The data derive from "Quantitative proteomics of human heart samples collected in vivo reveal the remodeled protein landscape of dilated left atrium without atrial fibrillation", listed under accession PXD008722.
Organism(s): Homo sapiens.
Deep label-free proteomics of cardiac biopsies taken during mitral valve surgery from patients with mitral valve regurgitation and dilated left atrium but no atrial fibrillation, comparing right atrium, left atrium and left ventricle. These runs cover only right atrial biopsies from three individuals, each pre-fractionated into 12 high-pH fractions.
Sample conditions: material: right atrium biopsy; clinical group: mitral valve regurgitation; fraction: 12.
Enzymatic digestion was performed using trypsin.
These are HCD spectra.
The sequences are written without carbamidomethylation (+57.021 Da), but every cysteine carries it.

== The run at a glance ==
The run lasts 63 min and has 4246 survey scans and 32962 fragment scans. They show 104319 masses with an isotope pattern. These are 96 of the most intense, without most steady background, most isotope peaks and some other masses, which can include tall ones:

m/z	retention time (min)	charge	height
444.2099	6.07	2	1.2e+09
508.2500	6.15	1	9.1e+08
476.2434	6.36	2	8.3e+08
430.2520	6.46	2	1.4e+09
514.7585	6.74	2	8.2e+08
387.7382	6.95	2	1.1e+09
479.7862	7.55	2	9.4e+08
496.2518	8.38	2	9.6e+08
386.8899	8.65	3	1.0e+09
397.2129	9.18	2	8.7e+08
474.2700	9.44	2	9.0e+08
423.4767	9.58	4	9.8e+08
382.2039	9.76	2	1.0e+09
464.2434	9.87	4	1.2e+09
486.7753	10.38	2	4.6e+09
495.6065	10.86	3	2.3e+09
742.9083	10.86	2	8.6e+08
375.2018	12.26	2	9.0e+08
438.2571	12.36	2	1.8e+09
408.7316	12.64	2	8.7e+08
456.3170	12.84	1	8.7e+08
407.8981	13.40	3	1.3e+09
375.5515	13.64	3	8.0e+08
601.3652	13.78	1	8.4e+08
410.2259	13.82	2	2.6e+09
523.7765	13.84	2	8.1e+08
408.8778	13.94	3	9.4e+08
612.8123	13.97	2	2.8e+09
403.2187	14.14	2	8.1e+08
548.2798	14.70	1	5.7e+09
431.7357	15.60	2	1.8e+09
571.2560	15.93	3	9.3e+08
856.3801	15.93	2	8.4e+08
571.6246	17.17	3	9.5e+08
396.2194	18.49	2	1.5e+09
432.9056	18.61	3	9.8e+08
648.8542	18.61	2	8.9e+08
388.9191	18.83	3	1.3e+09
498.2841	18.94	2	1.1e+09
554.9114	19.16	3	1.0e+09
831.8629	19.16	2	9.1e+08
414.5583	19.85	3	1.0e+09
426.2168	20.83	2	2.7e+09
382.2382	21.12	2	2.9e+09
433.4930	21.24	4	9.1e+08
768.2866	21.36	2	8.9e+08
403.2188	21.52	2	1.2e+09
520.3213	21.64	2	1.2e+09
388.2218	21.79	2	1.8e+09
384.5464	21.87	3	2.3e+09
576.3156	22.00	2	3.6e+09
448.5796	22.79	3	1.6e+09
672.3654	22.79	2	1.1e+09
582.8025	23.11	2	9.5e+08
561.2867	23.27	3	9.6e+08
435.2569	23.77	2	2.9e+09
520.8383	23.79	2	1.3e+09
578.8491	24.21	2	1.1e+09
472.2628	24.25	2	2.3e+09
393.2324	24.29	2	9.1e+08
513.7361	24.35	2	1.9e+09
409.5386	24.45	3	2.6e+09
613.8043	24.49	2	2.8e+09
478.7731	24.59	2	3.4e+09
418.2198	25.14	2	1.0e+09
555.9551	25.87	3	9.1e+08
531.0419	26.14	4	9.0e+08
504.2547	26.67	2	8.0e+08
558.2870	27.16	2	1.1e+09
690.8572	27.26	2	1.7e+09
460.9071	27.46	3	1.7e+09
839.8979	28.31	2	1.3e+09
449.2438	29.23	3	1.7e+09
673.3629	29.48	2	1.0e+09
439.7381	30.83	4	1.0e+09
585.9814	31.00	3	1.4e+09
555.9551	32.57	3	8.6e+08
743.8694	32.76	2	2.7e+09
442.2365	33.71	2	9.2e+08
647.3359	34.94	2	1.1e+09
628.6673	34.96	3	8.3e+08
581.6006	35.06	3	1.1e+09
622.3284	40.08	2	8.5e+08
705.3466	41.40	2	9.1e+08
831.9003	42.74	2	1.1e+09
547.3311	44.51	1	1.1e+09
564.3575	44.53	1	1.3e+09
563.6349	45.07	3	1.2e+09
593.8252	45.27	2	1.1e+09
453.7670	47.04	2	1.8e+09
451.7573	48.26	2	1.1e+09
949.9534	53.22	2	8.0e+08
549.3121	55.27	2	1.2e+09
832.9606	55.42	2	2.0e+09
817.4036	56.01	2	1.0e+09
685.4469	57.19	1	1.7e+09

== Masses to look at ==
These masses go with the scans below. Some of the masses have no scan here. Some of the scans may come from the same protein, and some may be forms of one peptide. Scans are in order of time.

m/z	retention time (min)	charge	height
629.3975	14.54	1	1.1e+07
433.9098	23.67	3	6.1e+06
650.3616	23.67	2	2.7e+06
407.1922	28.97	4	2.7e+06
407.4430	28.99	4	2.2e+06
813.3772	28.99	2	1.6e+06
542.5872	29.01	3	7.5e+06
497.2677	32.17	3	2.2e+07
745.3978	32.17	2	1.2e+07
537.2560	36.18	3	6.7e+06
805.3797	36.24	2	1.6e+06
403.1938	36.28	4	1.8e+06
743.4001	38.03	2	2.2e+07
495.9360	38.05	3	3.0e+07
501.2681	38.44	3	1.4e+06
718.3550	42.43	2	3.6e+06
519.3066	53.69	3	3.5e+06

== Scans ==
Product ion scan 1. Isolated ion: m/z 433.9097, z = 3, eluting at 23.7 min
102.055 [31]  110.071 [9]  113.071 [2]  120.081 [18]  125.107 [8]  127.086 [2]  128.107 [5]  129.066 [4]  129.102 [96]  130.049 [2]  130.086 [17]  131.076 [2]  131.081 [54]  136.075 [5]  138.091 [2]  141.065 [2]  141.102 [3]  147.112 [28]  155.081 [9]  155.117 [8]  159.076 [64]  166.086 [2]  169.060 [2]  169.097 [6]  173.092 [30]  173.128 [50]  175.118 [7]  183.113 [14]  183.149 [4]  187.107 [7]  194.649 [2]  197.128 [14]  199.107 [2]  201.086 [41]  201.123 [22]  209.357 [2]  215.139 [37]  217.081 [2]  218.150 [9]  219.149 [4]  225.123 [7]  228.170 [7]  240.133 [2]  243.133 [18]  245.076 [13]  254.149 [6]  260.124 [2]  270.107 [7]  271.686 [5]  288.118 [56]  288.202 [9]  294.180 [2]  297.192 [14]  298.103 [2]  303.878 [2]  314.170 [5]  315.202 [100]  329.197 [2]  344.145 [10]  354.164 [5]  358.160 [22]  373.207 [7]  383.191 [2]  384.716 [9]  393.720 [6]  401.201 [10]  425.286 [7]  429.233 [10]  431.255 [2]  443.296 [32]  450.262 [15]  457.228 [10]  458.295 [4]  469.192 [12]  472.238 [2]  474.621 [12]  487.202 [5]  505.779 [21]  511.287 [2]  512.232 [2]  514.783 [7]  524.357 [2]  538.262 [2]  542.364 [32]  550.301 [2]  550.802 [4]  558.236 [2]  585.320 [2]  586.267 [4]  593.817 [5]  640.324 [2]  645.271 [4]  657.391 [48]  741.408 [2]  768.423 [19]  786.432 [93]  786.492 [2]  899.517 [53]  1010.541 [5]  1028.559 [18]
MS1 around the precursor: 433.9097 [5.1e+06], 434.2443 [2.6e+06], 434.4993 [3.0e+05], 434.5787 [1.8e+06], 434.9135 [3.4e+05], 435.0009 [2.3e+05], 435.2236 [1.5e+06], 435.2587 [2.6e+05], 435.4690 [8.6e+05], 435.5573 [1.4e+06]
Leading candidate: LSAEIEDVKPAK [confident, 99%]
Protein: NADH dehydrogenase [ubiquinone] 1 alpha subcomplex subunit 9, mitochondrial (NDUFA9, Q16795)
Labelled peaks:
147.112 y1
218.150 y2
315.202 y3
443.296 y4
542.364 y5
271.686 y5++
657.391 y6
329.197 y6++
786.432 y7
393.720 y7++
899.517 y8
450.262 y8++
1028.559 y9
514.783 y9++
550.301 y10++
593.817 y11++
201.123 b2
401.201 b4
129.102 y1-H2O
130.086 y1-NH3
297.192 y3-H2O
425.286 y4-H2O
768.423 y7-H2O
384.716 y7-H2O++
1010.541 y9-H2O
505.779 y9-H2O++
183.113 b2-H2O
254.149 b3-H2O
383.191 b4-H2O
173.128 a2
373.207 a4
131.081 int. SA-CO
141.065 int. SA-H2O
141.102 int. PA-CO
159.076 int. SA
169.097 int. PA
173.092 int. AE-CO
201.086 int. AE
215.139 int. EI-CO
217.081 int. ED-CO
225.123 int. EI-H2O
228.170 int. VK
243.133 int. EI
245.076 int. ED
270.107 int. SAE-H2O
288.118 int. SAE
314.170 int. AEI
344.145 int. EDV
358.160 int. IED
457.228 int. IEDV
472.238 int. EDVK
487.202 int. EIED
102.055 imm E

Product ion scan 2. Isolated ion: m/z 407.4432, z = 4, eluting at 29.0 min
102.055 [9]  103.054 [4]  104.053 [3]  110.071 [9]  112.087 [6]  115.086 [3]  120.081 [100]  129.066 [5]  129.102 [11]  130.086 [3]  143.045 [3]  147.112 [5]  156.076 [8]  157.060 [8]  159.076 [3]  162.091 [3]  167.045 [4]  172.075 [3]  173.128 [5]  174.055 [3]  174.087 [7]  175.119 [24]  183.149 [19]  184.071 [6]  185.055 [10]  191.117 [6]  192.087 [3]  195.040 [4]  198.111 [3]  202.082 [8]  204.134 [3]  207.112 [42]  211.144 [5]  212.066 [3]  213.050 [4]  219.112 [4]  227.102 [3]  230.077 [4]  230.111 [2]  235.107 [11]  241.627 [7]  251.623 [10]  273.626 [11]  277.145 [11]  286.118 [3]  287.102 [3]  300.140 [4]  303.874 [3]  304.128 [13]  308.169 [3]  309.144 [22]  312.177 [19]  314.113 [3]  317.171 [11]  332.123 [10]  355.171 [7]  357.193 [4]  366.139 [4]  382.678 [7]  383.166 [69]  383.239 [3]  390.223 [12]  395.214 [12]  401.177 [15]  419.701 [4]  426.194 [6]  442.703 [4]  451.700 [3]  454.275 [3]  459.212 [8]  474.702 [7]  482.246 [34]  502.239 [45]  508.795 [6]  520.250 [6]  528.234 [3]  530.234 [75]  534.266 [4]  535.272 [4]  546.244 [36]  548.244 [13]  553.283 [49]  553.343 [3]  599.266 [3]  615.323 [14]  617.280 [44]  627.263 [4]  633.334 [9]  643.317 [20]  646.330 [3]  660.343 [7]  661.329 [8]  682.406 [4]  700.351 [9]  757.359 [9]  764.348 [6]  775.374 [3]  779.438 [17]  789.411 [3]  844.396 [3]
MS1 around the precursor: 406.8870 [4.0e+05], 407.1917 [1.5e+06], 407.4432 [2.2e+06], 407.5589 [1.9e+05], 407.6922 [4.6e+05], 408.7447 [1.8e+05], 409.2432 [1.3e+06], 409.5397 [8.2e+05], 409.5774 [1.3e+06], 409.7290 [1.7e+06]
Leading candidate: EDRFLNSFASM(+15.99)HR as its M+1 isotope [confident, 99%]
Protein: NADH dehydrogenase [ubiquinone] 1 alpha subcomplex subunit 9, mitochondrial (NDUFA9, Q16795)
Labelled peaks:
175.119 y1
312.177 y2
459.212 y3
230.111 y3++
546.244 y4
273.626 y4++
617.280 y5
309.144 y5++
764.348 y6
382.678 y6++
426.194 y7++
401.177 b3
548.244 b4
661.329 b5
775.374 b6
395.214 y3-CH4SO
198.111 y3-CH4SO++
482.246 y4-CH4SO
528.234 y4-H2O
241.627 y4-CH4SO++
553.283 y5-CH4SO
599.266 y5-H2O
277.145 y5-CH4SO++
300.140 y5-H2O++
700.351 y6-CH4SO
474.702 y8-NH3++
383.166 b3-H2O
192.087 b3-H2O++
530.234 b4-H2O
643.317 b5-H2O
757.359 b6-H2O
844.396 b7-H2O
102.055 a1
520.250 a4
633.334 a5
159.076 int. AS
174.087 int. NS-CO
184.071 int. NS-H2O
191.117 int. FA-CO
202.082 int. NS
207.112 int. SF-CO
219.112 int. FA
235.107 int. SF
104.053 imm M
110.071 imm H
112.087 imm R-NH3
120.081 imm F

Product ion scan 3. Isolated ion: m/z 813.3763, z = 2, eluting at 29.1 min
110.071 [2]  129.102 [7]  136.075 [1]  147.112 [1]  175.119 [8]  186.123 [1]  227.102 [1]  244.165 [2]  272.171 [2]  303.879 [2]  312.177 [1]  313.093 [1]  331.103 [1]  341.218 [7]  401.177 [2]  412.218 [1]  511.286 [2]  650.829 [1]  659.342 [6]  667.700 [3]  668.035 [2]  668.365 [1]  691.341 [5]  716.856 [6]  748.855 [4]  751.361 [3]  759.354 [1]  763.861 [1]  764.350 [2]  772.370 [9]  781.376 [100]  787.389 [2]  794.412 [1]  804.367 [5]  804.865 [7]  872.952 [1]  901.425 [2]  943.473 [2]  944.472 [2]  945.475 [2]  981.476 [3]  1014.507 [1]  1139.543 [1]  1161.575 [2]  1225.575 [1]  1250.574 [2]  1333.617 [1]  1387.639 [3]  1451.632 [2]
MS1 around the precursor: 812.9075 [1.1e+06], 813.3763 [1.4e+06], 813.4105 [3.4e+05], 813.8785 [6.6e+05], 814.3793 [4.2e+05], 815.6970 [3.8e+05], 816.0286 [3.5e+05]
Leading candidate: EDRFLNSFASM(+15.99)HR [confident, 99%]
Protein: NADH dehydrogenase [ubiquinone] 1 alpha subcomplex subunit 9, mitochondrial (NDUFA9, Q16795)
Labelled peaks:
175.119 y1
312.177 y2
764.350 y6
1225.575 y10
691.341 y11++
748.855 y12++
401.177 b3
1451.632 b12
901.425 y8-CH4SO
1014.507 y9-CH4SO
1161.575 y10-CH4SO
659.342 y11-CH4SO++
716.856 y12-CH4SO++
1250.574 b11-CH4SO
1387.639 b12-CH4SO
781.376 precursor-CH4SO++
804.367 precursor-H2O++
804.865 precursor-NH3++
110.071 imm H

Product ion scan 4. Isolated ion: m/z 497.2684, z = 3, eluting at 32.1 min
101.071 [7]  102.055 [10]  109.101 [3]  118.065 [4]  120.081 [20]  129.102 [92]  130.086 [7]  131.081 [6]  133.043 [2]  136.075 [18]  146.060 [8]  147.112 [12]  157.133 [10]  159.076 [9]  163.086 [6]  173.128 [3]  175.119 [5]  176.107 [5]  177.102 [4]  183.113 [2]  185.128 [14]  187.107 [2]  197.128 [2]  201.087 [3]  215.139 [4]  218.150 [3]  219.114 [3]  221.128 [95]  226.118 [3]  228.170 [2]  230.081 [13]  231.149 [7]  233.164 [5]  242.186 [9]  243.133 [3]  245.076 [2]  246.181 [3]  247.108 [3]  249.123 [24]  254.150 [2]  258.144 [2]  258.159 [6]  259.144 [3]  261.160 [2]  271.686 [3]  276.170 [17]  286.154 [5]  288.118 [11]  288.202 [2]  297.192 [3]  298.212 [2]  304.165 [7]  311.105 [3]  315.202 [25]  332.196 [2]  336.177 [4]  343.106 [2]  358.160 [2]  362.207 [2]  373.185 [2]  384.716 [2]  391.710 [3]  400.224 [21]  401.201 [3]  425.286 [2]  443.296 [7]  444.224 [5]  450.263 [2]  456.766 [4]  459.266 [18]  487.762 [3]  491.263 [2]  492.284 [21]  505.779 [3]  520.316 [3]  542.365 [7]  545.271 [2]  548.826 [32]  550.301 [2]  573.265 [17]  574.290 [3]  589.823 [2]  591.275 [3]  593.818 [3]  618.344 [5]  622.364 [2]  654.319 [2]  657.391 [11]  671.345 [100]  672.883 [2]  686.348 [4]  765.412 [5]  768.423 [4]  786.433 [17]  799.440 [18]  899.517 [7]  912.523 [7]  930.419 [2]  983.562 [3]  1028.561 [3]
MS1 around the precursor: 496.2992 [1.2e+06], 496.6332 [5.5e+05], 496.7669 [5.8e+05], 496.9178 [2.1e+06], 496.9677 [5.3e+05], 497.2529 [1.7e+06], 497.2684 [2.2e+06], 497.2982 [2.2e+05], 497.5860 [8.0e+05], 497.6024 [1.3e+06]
Compared with scan 1, this peptide measures about 190.08 Da heavier. Shared peaks include that scan's y5++, y6, y7, y8, y8++, y9, y10++ and y11++. Moved by the same mass: scan 1's b4 to 591.275 (b5 here).
Leading candidate: W(+3.99)LSAEIEDVKPAK [probable, 90%]
Protein: NADH dehydrogenase [ubiquinone] 1 alpha subcomplex subunit 9, mitochondrial (NDUFA9, Q16795)
Labelled peaks:
147.112 y1
218.150 y2
315.202 y3
443.296 y4
542.365 y5
271.686 y5++
657.391 y6
786.433 y7
899.517 y8
450.263 y8++
1028.561 y9
550.301 y10++
593.818 y11++
304.165 b2
591.275 b5
129.102 y1-H2O
130.086 y1-NH3
297.192 y3-H2O
425.286 y4-H2O
768.423 y7-H2O
384.716 y7-H2O++
505.779 y9-H2O++
286.154 b2-H2O
373.185 b3-H2O
444.224 b4-H2O
573.265 b5-H2O
686.348 b6-H2O
930.419 b8-H2O
163.086 a1
276.170 a2
491.263 precursor-H2O+++
288.118 int. SAE
358.160 int. IED
401.201 int. LSAE
102.055 imm E

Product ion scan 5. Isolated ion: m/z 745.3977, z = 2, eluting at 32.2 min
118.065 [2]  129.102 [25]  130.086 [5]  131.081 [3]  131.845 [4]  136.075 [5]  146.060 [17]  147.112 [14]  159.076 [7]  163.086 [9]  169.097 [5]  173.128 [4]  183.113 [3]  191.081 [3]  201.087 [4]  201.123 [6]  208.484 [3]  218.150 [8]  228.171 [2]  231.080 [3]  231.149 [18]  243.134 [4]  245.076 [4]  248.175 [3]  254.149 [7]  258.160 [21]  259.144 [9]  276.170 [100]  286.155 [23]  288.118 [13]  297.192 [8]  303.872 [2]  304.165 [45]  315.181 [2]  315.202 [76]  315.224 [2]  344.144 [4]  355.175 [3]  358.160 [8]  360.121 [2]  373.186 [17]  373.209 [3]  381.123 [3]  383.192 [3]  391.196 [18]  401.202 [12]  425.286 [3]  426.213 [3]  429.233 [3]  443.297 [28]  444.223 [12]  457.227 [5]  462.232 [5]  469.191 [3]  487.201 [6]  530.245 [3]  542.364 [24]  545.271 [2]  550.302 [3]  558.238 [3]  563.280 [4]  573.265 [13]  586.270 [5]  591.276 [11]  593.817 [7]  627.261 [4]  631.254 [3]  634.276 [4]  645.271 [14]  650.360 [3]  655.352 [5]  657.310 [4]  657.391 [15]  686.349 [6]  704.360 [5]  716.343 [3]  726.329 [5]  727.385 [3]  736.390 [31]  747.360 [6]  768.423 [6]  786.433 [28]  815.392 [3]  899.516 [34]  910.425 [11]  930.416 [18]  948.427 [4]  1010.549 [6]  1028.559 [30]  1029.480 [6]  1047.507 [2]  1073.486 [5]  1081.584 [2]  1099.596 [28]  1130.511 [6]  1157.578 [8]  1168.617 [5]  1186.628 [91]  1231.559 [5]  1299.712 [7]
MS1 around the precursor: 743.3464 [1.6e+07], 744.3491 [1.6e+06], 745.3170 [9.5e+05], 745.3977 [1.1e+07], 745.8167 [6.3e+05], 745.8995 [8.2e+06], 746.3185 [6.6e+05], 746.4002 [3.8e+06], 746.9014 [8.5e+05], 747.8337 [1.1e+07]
Same neutral mass as scan 4, at another charge and at about the same time. Recurring here: that scan's y4, y5, y6, y7, y8, y9, y10++ and y11++.
Leading candidate: W(+3.99)LSAEIEDVKPAK [probable, 90%]
Protein: NADH dehydrogenase [ubiquinone] 1 alpha subcomplex subunit 9, mitochondrial (NDUFA9, Q16795)
Labelled peaks:
147.112 y1
218.150 y2
315.202 y3
443.297 y4
542.364 y5
657.391 y6
786.433 y7
899.516 y8
1028.559 y9
1099.596 y10
550.302 y10++
1186.628 y11
593.817 y11++
1299.712 y12
650.360 y12++
304.165 b2
391.196 b3
462.232 b4
591.276 b5
704.360 b6
948.427 b8
129.102 y1-H2O
130.086 y1-NH3
201.123 y2-NH3
297.192 y3-H2O
425.286 y4-H2O
768.423 y7-H2O
1010.549 y9-H2O
1081.584 y10-H2O
1168.617 y11-H2O
286.155 b2-H2O
373.186 b3-H2O
444.223 b4-H2O
573.265 b5-H2O
686.349 b6-H2O
815.392 b7-H2O
930.416 b8-H2O
1029.480 b9-H2O
1157.578 b10-H2O
163.086 a1
276.170 a2
563.280 a5
736.390 precursor-H2O++
131.081 int. SA-CO
159.076 int. SA
169.097 int. PA
201.087 int. AE
228.171 int. VK
243.134 int. EI
245.076 int. ED
288.118 int. SAE
344.144 int. EDV
358.160 int. IED
401.202 int. LSAE
457.227 int. IEDV
487.201 int. EIED

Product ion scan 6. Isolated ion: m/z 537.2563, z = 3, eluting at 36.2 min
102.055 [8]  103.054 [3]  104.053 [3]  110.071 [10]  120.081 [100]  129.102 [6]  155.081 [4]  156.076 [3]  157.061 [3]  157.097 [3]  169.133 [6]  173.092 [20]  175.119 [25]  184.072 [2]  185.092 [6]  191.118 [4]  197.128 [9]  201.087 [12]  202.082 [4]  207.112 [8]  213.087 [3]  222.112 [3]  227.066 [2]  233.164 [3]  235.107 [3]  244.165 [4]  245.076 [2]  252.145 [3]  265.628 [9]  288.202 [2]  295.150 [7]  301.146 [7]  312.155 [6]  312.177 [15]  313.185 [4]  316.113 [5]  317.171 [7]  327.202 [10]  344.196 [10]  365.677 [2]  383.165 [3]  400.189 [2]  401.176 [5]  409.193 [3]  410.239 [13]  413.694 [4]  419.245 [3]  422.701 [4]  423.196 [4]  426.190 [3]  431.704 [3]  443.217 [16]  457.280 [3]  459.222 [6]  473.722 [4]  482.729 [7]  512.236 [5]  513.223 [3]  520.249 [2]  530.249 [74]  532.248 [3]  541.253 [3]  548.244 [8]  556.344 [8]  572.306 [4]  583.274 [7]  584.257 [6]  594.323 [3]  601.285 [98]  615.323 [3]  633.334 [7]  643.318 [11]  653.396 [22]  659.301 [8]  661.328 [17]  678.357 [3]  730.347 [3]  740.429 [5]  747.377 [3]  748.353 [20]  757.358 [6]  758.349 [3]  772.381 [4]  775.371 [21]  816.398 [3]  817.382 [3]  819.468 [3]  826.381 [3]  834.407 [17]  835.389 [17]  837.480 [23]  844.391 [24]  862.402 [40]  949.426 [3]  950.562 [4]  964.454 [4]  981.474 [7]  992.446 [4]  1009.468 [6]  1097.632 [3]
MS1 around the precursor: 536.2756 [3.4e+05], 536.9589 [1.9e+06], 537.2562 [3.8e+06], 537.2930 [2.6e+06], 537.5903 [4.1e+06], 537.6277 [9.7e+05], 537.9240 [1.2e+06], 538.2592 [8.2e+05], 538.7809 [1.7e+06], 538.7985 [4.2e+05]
Relative to scan 3, the neutral mass is about 15.99 Da lighter. Recurring here: that scan's b3, y1 and y2. Shifted by that mass: scan 3's y6 to 748.353.
Leading candidate: EDRFLNSFASMHR [confident, 99%]
Protein: NADH dehydrogenase [ubiquinone] 1 alpha subcomplex subunit 9, mitochondrial (NDUFA9, Q16795)
Labelled peaks:
175.119 y1
312.177 y2
443.217 y3
222.112 y3++
530.249 y4
265.628 y4++
601.285 y5
301.146 y5++
748.353 y6
835.389 y7
949.426 y8
245.076 b2
401.176 b3
548.244 b4
661.328 b5
775.371 b6
862.402 b7
431.704 b7++
1009.468 b8
295.150 y2-NH3
426.190 y3-NH3
512.236 y4-H2O
513.223 y4-NH3
583.274 y5-H2O
584.257 y5-NH3
730.347 y6-H2O
365.677 y6-H2O++
817.382 y7-H2O
409.193 y7-H2O++
227.066 b2-H2O
383.165 b3-H2O
643.318 b5-H2O
757.358 b6-H2O
758.349 b6-NH3
844.391 b7-H2O
422.701 b7-H2O++
423.196 b7-NH3++
992.446 b8-NH3
532.248 b9-NH3++
102.055 a1
520.249 a4
633.334 a5
747.377 a6
834.407 a7
981.474 a8
184.072 int. NS-H2O
202.082 int. NS
207.112 int. SF-CO
235.107 int. SF
104.053 imm M
110.071 imm H
120.081 imm F
Another precursor seems to contribute: AEDPVFLPSPPSKPK, 3+, precursor 536.96. Ions: b2 201.087, y2 244.165, b3 316.113, y5 556.344, y6 653.396, b6 659.301, y7 740.429, b7 772.381, y8 837.480, y9 950.562, y10 1097.632

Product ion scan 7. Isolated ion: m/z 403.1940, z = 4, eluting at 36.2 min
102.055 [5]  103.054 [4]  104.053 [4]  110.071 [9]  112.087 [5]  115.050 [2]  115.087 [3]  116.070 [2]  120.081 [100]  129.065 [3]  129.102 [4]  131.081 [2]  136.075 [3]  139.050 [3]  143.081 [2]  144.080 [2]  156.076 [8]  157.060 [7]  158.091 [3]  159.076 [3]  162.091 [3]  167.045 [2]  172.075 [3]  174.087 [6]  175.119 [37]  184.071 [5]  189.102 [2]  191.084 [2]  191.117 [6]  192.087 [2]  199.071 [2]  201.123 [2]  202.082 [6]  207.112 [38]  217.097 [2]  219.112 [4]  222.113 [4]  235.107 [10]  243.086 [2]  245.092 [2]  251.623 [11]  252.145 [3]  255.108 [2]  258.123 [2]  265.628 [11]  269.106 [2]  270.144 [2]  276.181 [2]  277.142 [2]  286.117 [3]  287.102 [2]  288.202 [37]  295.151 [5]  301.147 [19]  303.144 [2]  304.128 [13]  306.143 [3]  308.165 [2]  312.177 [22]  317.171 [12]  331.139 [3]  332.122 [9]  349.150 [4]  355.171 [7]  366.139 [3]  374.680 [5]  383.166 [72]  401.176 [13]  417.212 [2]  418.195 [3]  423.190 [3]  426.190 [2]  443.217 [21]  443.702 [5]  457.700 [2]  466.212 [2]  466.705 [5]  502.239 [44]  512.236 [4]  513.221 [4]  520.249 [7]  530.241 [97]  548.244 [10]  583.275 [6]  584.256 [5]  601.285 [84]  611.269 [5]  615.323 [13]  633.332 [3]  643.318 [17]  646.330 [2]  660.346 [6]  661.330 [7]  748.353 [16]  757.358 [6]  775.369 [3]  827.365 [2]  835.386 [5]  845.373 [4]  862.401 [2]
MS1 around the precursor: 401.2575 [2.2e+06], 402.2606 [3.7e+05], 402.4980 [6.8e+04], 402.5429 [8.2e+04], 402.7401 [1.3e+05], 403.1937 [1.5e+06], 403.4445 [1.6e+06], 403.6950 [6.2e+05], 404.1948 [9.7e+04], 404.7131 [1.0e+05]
Same neutral mass as scan 6, in a different charge state and at about the same time. Recurring here: scan 6's y2, y3, y3++, y4++, y5, y5++, y6 and y7.
Leading candidate: EDRFLNSFASMHR [confident, 99%]
Protein: NADH dehydrogenase [ubiquinone] 1 alpha subcomplex subunit 9, mitochondrial (NDUFA9, Q16795)
Labelled peaks:
175.119 y1
312.177 y2
443.217 y3
222.113 y3++
265.628 y4++
601.285 y5
301.147 y5++
748.353 y6
374.680 y6++
835.386 y7
418.195 y7++
401.176 b3
548.244 b4
661.330 b5
775.369 b6
862.401 b7
158.091 y1-NH3
295.151 y2-NH3
426.190 y3-NH3
512.236 y4-H2O
513.221 y4-NH3
583.275 y5-H2O
584.256 y5-NH3
466.212 y8-H2O++
466.705 y8-NH3++
383.166 b3-H2O
192.087 b3-H2O++
643.318 b5-H2O
757.358 b6-H2O
845.373 b7-NH3
423.190 b7-NH3++
102.055 a1
520.249 a4
633.332 a5
131.081 int. AS-CO
159.076 int. AS
174.087 int. NS-CO
184.071 int. NS-H2O
191.117 int. FA-CO
202.082 int. NS
207.112 int. SF-CO
217.097 int. SF-H2O
219.112 int. FA
235.107 int. SF
269.106 int. MH
306.143 int. SFA
331.139 int. NSF-H2O
349.150 int. NSF
104.053 imm M
110.071 imm H
112.087 imm R-NH3
120.081 imm F

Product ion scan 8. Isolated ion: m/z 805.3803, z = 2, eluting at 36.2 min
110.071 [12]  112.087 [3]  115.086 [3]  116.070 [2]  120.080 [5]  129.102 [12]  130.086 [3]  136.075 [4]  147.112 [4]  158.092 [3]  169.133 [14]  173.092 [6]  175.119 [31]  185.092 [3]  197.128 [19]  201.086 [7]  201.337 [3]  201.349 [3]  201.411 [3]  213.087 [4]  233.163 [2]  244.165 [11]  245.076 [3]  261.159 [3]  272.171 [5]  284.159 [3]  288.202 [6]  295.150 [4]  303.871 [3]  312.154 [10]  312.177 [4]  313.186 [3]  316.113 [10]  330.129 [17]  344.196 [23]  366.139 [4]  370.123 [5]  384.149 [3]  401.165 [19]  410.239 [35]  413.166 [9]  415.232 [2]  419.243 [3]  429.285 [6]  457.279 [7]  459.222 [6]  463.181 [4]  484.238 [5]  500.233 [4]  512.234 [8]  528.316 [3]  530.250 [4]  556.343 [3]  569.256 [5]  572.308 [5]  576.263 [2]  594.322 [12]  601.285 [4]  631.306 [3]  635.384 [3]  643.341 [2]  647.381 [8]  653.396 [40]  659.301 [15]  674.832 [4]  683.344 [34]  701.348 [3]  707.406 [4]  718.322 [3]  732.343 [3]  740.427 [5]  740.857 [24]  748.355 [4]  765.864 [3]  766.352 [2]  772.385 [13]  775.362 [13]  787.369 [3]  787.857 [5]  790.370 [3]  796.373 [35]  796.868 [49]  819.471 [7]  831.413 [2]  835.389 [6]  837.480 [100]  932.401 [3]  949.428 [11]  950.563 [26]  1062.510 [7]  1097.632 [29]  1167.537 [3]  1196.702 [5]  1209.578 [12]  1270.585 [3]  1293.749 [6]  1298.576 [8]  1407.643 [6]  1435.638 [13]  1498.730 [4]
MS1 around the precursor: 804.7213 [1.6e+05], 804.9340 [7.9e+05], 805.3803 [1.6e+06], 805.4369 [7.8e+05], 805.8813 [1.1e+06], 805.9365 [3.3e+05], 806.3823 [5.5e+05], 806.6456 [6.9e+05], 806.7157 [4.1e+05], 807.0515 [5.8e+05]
Same neutral mass as scan 7, in a different charge state and at about the same time. Recurring here: that scan's y1, y2, y5, y6 and y7.
Leading candidate: EDRFLNSFASMHR [confident, 99%]
Protein: NADH dehydrogenase [ubiquinone] 1 alpha subcomplex subunit 9, mitochondrial (NDUFA9, Q16795)
Labelled peaks:
175.119 y1
312.177 y2
530.250 y4
601.285 y5
748.355 y6
835.389 y7
949.428 y8
1062.510 y9
1209.578 y10
683.344 y11++
740.857 y12++
245.076 b2
1167.537 b10
1298.576 b11
1435.638 b12
718.322 b12++
158.092 y1-NH3
295.150 y2-NH3
512.234 y4-H2O
932.401 y8-NH3
674.832 y11-NH3++
732.343 y12-NH3++
384.149 b3-NH3
1270.585 a11
1407.643 a12
796.373 precursor-H2O++
796.868 precursor-NH3++
110.071 imm H
112.087 imm R-NH3
120.080 imm F
Another precursor seems to contribute: AEDPVFLPSPPSKPK, 2+, precursor 804.94. Ions: y1 147.112, b2 201.086, y2 244.165, b3 316.113, b4 413.166, y5 556.343, y6 653.396, b6 659.301, y7 740.427, b7 772.385, y8 837.480, y9 950.563, y10 1097.632, y11 1196.702, y12 1293.749

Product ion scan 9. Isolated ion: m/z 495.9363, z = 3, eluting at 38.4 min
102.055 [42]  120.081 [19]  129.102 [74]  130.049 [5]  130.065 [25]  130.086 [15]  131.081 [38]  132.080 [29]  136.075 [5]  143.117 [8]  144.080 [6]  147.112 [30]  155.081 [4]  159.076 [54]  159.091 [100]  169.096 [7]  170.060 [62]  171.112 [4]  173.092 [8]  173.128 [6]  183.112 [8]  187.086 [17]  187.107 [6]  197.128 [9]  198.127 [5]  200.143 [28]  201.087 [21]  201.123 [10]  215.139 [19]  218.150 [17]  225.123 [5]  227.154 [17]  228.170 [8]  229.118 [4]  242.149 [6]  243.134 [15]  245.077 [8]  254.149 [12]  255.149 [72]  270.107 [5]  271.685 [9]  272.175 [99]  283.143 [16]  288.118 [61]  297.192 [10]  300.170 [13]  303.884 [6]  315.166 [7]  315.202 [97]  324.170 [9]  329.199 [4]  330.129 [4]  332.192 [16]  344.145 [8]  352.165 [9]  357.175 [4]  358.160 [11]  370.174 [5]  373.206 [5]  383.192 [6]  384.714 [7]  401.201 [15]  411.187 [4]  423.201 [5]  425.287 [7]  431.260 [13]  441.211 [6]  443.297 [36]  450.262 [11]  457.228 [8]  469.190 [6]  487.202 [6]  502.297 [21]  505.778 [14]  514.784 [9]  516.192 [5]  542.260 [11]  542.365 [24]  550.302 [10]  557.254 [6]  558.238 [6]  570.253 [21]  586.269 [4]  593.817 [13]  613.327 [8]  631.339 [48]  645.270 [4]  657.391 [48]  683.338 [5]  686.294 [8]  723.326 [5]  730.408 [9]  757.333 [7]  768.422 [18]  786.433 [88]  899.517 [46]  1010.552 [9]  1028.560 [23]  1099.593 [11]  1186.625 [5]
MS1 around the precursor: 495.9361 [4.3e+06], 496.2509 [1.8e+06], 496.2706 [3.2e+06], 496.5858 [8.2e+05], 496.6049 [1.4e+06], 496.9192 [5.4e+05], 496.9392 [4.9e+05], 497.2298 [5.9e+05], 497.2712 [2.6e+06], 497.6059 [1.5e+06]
Relative to scan 5, the neutral mass is about 3.99 Da lighter. Shared peaks include that scan's y6, y7, y8, y9, y10, y10++, y11 and y11++. Moved by the same mass: that scan's b2 to 300.170.
Leading candidate: WLSAEIEDVKPAK [confident, 99%]
Protein: NADH dehydrogenase [ubiquinone] 1 alpha subcomplex subunit 9, mitochondrial (NDUFA9, Q16795)
Labelled peaks:
147.112 y1
218.150 y2
315.202 y3
443.297 y4
542.365 y5
271.685 y5++
657.391 y6
329.199 y6++
786.433 y7
899.517 y8
450.262 y8++
1028.560 y9
514.784 y9++
1099.593 y10
550.302 y10++
1186.625 y11
593.817 y11++
300.170 b2
129.102 y1-H2O
130.086 y1-NH3
201.123 y2-NH3
297.192 y3-H2O
425.287 y4-H2O
768.422 y7-H2O
384.714 y7-H2O++
1010.552 y9-H2O
505.778 y9-H2O++
272.175 a2
131.081 int. SA-CO
159.076 int. SA
169.096 int. PA
173.092 int. AE-CO
201.087 int. AE
215.139 int. EI-CO
225.123 int. EI-H2O
228.170 int. VK
243.134 int. EI
245.077 int. ED
270.107 int. SAE-H2O
288.118 int. SAE
344.145 int. EDV
358.160 int. IED
401.201 int. LSAE
457.228 int. IEDV
487.202 int. EIED
102.055 imm E
159.091 imm W
Another precursor seems to contribute: LQDAEEAVEAVNAK, 3+, precursor 496.25. Ions: b2 242.149, y3 332.192, b3 357.175, y4 431.260, y5 502.297, b5 557.254, y6 631.339, b6 686.294, y7 730.408, b7 757.333

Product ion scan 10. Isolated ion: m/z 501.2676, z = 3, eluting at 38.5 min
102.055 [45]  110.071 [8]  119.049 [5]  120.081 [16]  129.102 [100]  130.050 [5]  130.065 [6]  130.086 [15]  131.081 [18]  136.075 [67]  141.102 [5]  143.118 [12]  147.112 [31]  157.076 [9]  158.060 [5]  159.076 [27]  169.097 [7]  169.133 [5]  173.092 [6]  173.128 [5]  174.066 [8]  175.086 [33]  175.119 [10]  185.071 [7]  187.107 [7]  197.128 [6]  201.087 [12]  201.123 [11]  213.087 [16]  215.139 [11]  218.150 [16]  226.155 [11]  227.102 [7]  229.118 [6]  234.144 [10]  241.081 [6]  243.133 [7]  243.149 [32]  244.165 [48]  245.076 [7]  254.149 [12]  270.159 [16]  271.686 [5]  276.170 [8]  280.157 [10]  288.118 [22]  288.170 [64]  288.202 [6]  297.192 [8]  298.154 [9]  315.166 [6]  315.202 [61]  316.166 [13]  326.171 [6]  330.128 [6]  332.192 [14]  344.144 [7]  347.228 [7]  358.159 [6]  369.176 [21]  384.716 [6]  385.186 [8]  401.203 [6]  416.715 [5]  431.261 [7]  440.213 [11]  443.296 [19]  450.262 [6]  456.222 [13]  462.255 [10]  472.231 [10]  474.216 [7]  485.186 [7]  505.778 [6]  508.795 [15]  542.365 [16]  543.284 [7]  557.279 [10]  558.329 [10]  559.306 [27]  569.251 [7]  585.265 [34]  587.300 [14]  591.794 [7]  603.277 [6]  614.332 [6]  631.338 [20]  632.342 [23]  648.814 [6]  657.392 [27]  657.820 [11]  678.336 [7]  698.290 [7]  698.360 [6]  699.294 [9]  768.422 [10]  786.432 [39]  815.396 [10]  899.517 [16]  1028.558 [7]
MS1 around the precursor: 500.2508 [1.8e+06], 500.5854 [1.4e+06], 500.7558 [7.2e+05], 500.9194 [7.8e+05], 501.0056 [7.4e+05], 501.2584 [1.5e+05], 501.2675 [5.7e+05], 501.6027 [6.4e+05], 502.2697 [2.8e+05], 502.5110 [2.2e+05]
Compared with scan 9, the neutral mass is about 15.99 Da heavier. Recurring here: that scan's y4, y5, y5++, y6, y7, y8, y8++ and y9. Moved by the same mass: that scan's b2 to 316.166.
Leading candidate: W(+15.99)LSAEIEDVKPAK [likely, 75%]
Protein: NADH dehydrogenase [ubiquinone] 1 alpha subcomplex subunit 9, mitochondrial (NDUFA9, Q16795), if the peptide is right
Labelled peaks:
147.112 y1
218.150 y2
315.202 y3
443.296 y4
542.365 y5
271.686 y5++
657.392 y6
786.432 y7
899.517 y8
450.262 y8++
1028.558 y9
316.166 b2
603.277 b5
129.102 y1-H2O
130.086 y1-NH3
201.123 y2-NH3
297.192 y3-H2O
768.422 y7-H2O
384.716 y7-H2O++
505.778 y9-H2O++
298.154 b2-H2O
385.186 b3-H2O
456.222 b4-H2O
585.265 b5-H2O
175.086 a1
288.170 a2
288.118 int. SAE
344.144 int. EDV
358.159 int. IED
401.203 int. LSAE
102.055 imm E

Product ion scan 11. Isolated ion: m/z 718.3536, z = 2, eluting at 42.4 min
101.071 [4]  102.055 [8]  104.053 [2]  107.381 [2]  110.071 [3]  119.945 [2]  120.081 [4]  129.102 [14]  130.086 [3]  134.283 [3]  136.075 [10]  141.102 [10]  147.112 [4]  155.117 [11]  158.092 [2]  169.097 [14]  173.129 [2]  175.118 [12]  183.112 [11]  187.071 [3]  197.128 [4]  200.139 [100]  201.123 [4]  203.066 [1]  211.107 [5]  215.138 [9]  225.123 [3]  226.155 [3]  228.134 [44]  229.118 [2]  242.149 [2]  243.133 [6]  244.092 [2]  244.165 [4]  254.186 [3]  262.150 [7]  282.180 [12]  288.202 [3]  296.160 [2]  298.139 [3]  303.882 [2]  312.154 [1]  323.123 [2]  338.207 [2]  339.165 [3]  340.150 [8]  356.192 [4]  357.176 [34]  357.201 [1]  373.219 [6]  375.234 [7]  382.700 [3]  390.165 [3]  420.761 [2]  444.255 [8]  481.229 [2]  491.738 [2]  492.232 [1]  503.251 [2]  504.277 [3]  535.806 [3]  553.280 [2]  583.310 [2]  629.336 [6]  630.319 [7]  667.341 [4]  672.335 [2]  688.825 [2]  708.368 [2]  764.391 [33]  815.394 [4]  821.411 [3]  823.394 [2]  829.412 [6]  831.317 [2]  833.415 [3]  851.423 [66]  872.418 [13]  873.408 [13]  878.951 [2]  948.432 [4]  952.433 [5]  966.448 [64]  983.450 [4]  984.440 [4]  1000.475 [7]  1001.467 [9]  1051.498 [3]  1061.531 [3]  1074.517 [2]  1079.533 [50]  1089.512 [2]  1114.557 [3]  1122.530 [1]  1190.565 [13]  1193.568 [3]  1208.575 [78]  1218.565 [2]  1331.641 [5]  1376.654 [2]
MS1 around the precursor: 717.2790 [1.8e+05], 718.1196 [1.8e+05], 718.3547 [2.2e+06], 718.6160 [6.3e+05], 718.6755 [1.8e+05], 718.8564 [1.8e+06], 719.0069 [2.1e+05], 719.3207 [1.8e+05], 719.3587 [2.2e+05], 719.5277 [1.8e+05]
Leading candidate: NIEIDSPYEISR [confident, 99%]
Protein: Dolichyl-diphosphooligosaccharide--protein glycosyltransferase subunit 1 (RPN1, P04843)
Labelled peaks:
175.118 y1
262.150 y2
375.234 y3
504.277 y4
667.341 y5
764.391 y6
382.700 y6++
851.423 y7
966.448 y8
1079.533 y9
1208.575 y10
228.134 b2
357.176 b3
158.092 y1-NH3
833.415 y7-H2O
948.432 y8-H2O
1061.531 y9-H2O
1190.565 y10-H2O
211.107 b2-NH3
339.165 b3-H2O
340.150 b3-NH3
200.139 a2
173.129 int. IS-CO
183.112 int. IS-H2O
201.123 int. IS
203.066 int. DS
215.138 int. IE-CO
225.123 int. IE-H2O
229.118 int. ID
243.133 int. IE
390.165 int. PYE
503.251 int. PYEI
102.055 imm E
136.075 imm Y

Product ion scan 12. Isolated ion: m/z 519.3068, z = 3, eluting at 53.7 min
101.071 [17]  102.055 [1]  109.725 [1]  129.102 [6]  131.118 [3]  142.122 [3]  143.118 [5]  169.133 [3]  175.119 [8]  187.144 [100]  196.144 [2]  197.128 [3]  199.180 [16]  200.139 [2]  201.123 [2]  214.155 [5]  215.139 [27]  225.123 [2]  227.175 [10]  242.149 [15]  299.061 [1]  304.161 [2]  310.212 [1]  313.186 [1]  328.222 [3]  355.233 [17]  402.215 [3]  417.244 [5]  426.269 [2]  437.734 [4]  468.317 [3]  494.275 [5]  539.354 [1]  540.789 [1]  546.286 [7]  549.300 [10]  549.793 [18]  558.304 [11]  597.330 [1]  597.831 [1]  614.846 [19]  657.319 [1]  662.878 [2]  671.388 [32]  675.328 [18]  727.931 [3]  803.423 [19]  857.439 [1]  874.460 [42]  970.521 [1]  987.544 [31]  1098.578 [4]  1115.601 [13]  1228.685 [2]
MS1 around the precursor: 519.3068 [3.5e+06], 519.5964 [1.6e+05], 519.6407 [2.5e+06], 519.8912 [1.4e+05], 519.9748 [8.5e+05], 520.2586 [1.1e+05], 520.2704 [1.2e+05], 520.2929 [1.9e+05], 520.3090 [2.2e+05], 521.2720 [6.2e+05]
Leading candidate: none found

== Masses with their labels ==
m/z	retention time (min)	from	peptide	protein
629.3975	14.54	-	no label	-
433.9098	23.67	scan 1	LSAEIEDVKPAK	NDUFA9
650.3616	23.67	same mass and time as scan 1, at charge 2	LSAEIEDVKPAK	NDUFA9
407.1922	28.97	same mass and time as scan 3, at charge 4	EDRFLNSFASM(+15.99)HR	NDUFA9
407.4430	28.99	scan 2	EDRFLNSFASM(+15.99)HR as its M+1 isotope	NDUFA9
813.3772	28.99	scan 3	EDRFLNSFASM(+15.99)HR	NDUFA9
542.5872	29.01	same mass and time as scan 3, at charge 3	EDRFLNSFASM(+15.99)HR	NDUFA9
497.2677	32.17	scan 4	W(+3.99)LSAEIEDVKPAK	NDUFA9
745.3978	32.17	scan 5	W(+3.99)LSAEIEDVKPAK	NDUFA9
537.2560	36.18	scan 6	EDRFLNSFASMHR	NDUFA9
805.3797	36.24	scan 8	EDRFLNSFASMHR	NDUFA9
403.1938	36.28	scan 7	EDRFLNSFASMHR	NDUFA9
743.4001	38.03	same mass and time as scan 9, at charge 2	WLSAEIEDVKPAK	NDUFA9
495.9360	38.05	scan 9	WLSAEIEDVKPAK	NDUFA9
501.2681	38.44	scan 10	W(+15.99)LSAEIEDVKPAK (uncertain)	NDUFA9, if the peptide is right
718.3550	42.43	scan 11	NIEIDSPYEISR	RPN1
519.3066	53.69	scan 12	no label	-

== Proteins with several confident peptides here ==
- Scans 1, 2, 3, 4, 5, 6, 7, 8 and 9: 3 peptides of NADH dehydrogenase [ubiquinone] 1 alpha subcomplex subunit 9, mitochondrial (NDUFA9, Q16795). These scans cover residues 210-222 and 361-373 of its 377 residues. Scan 10 may belong here too.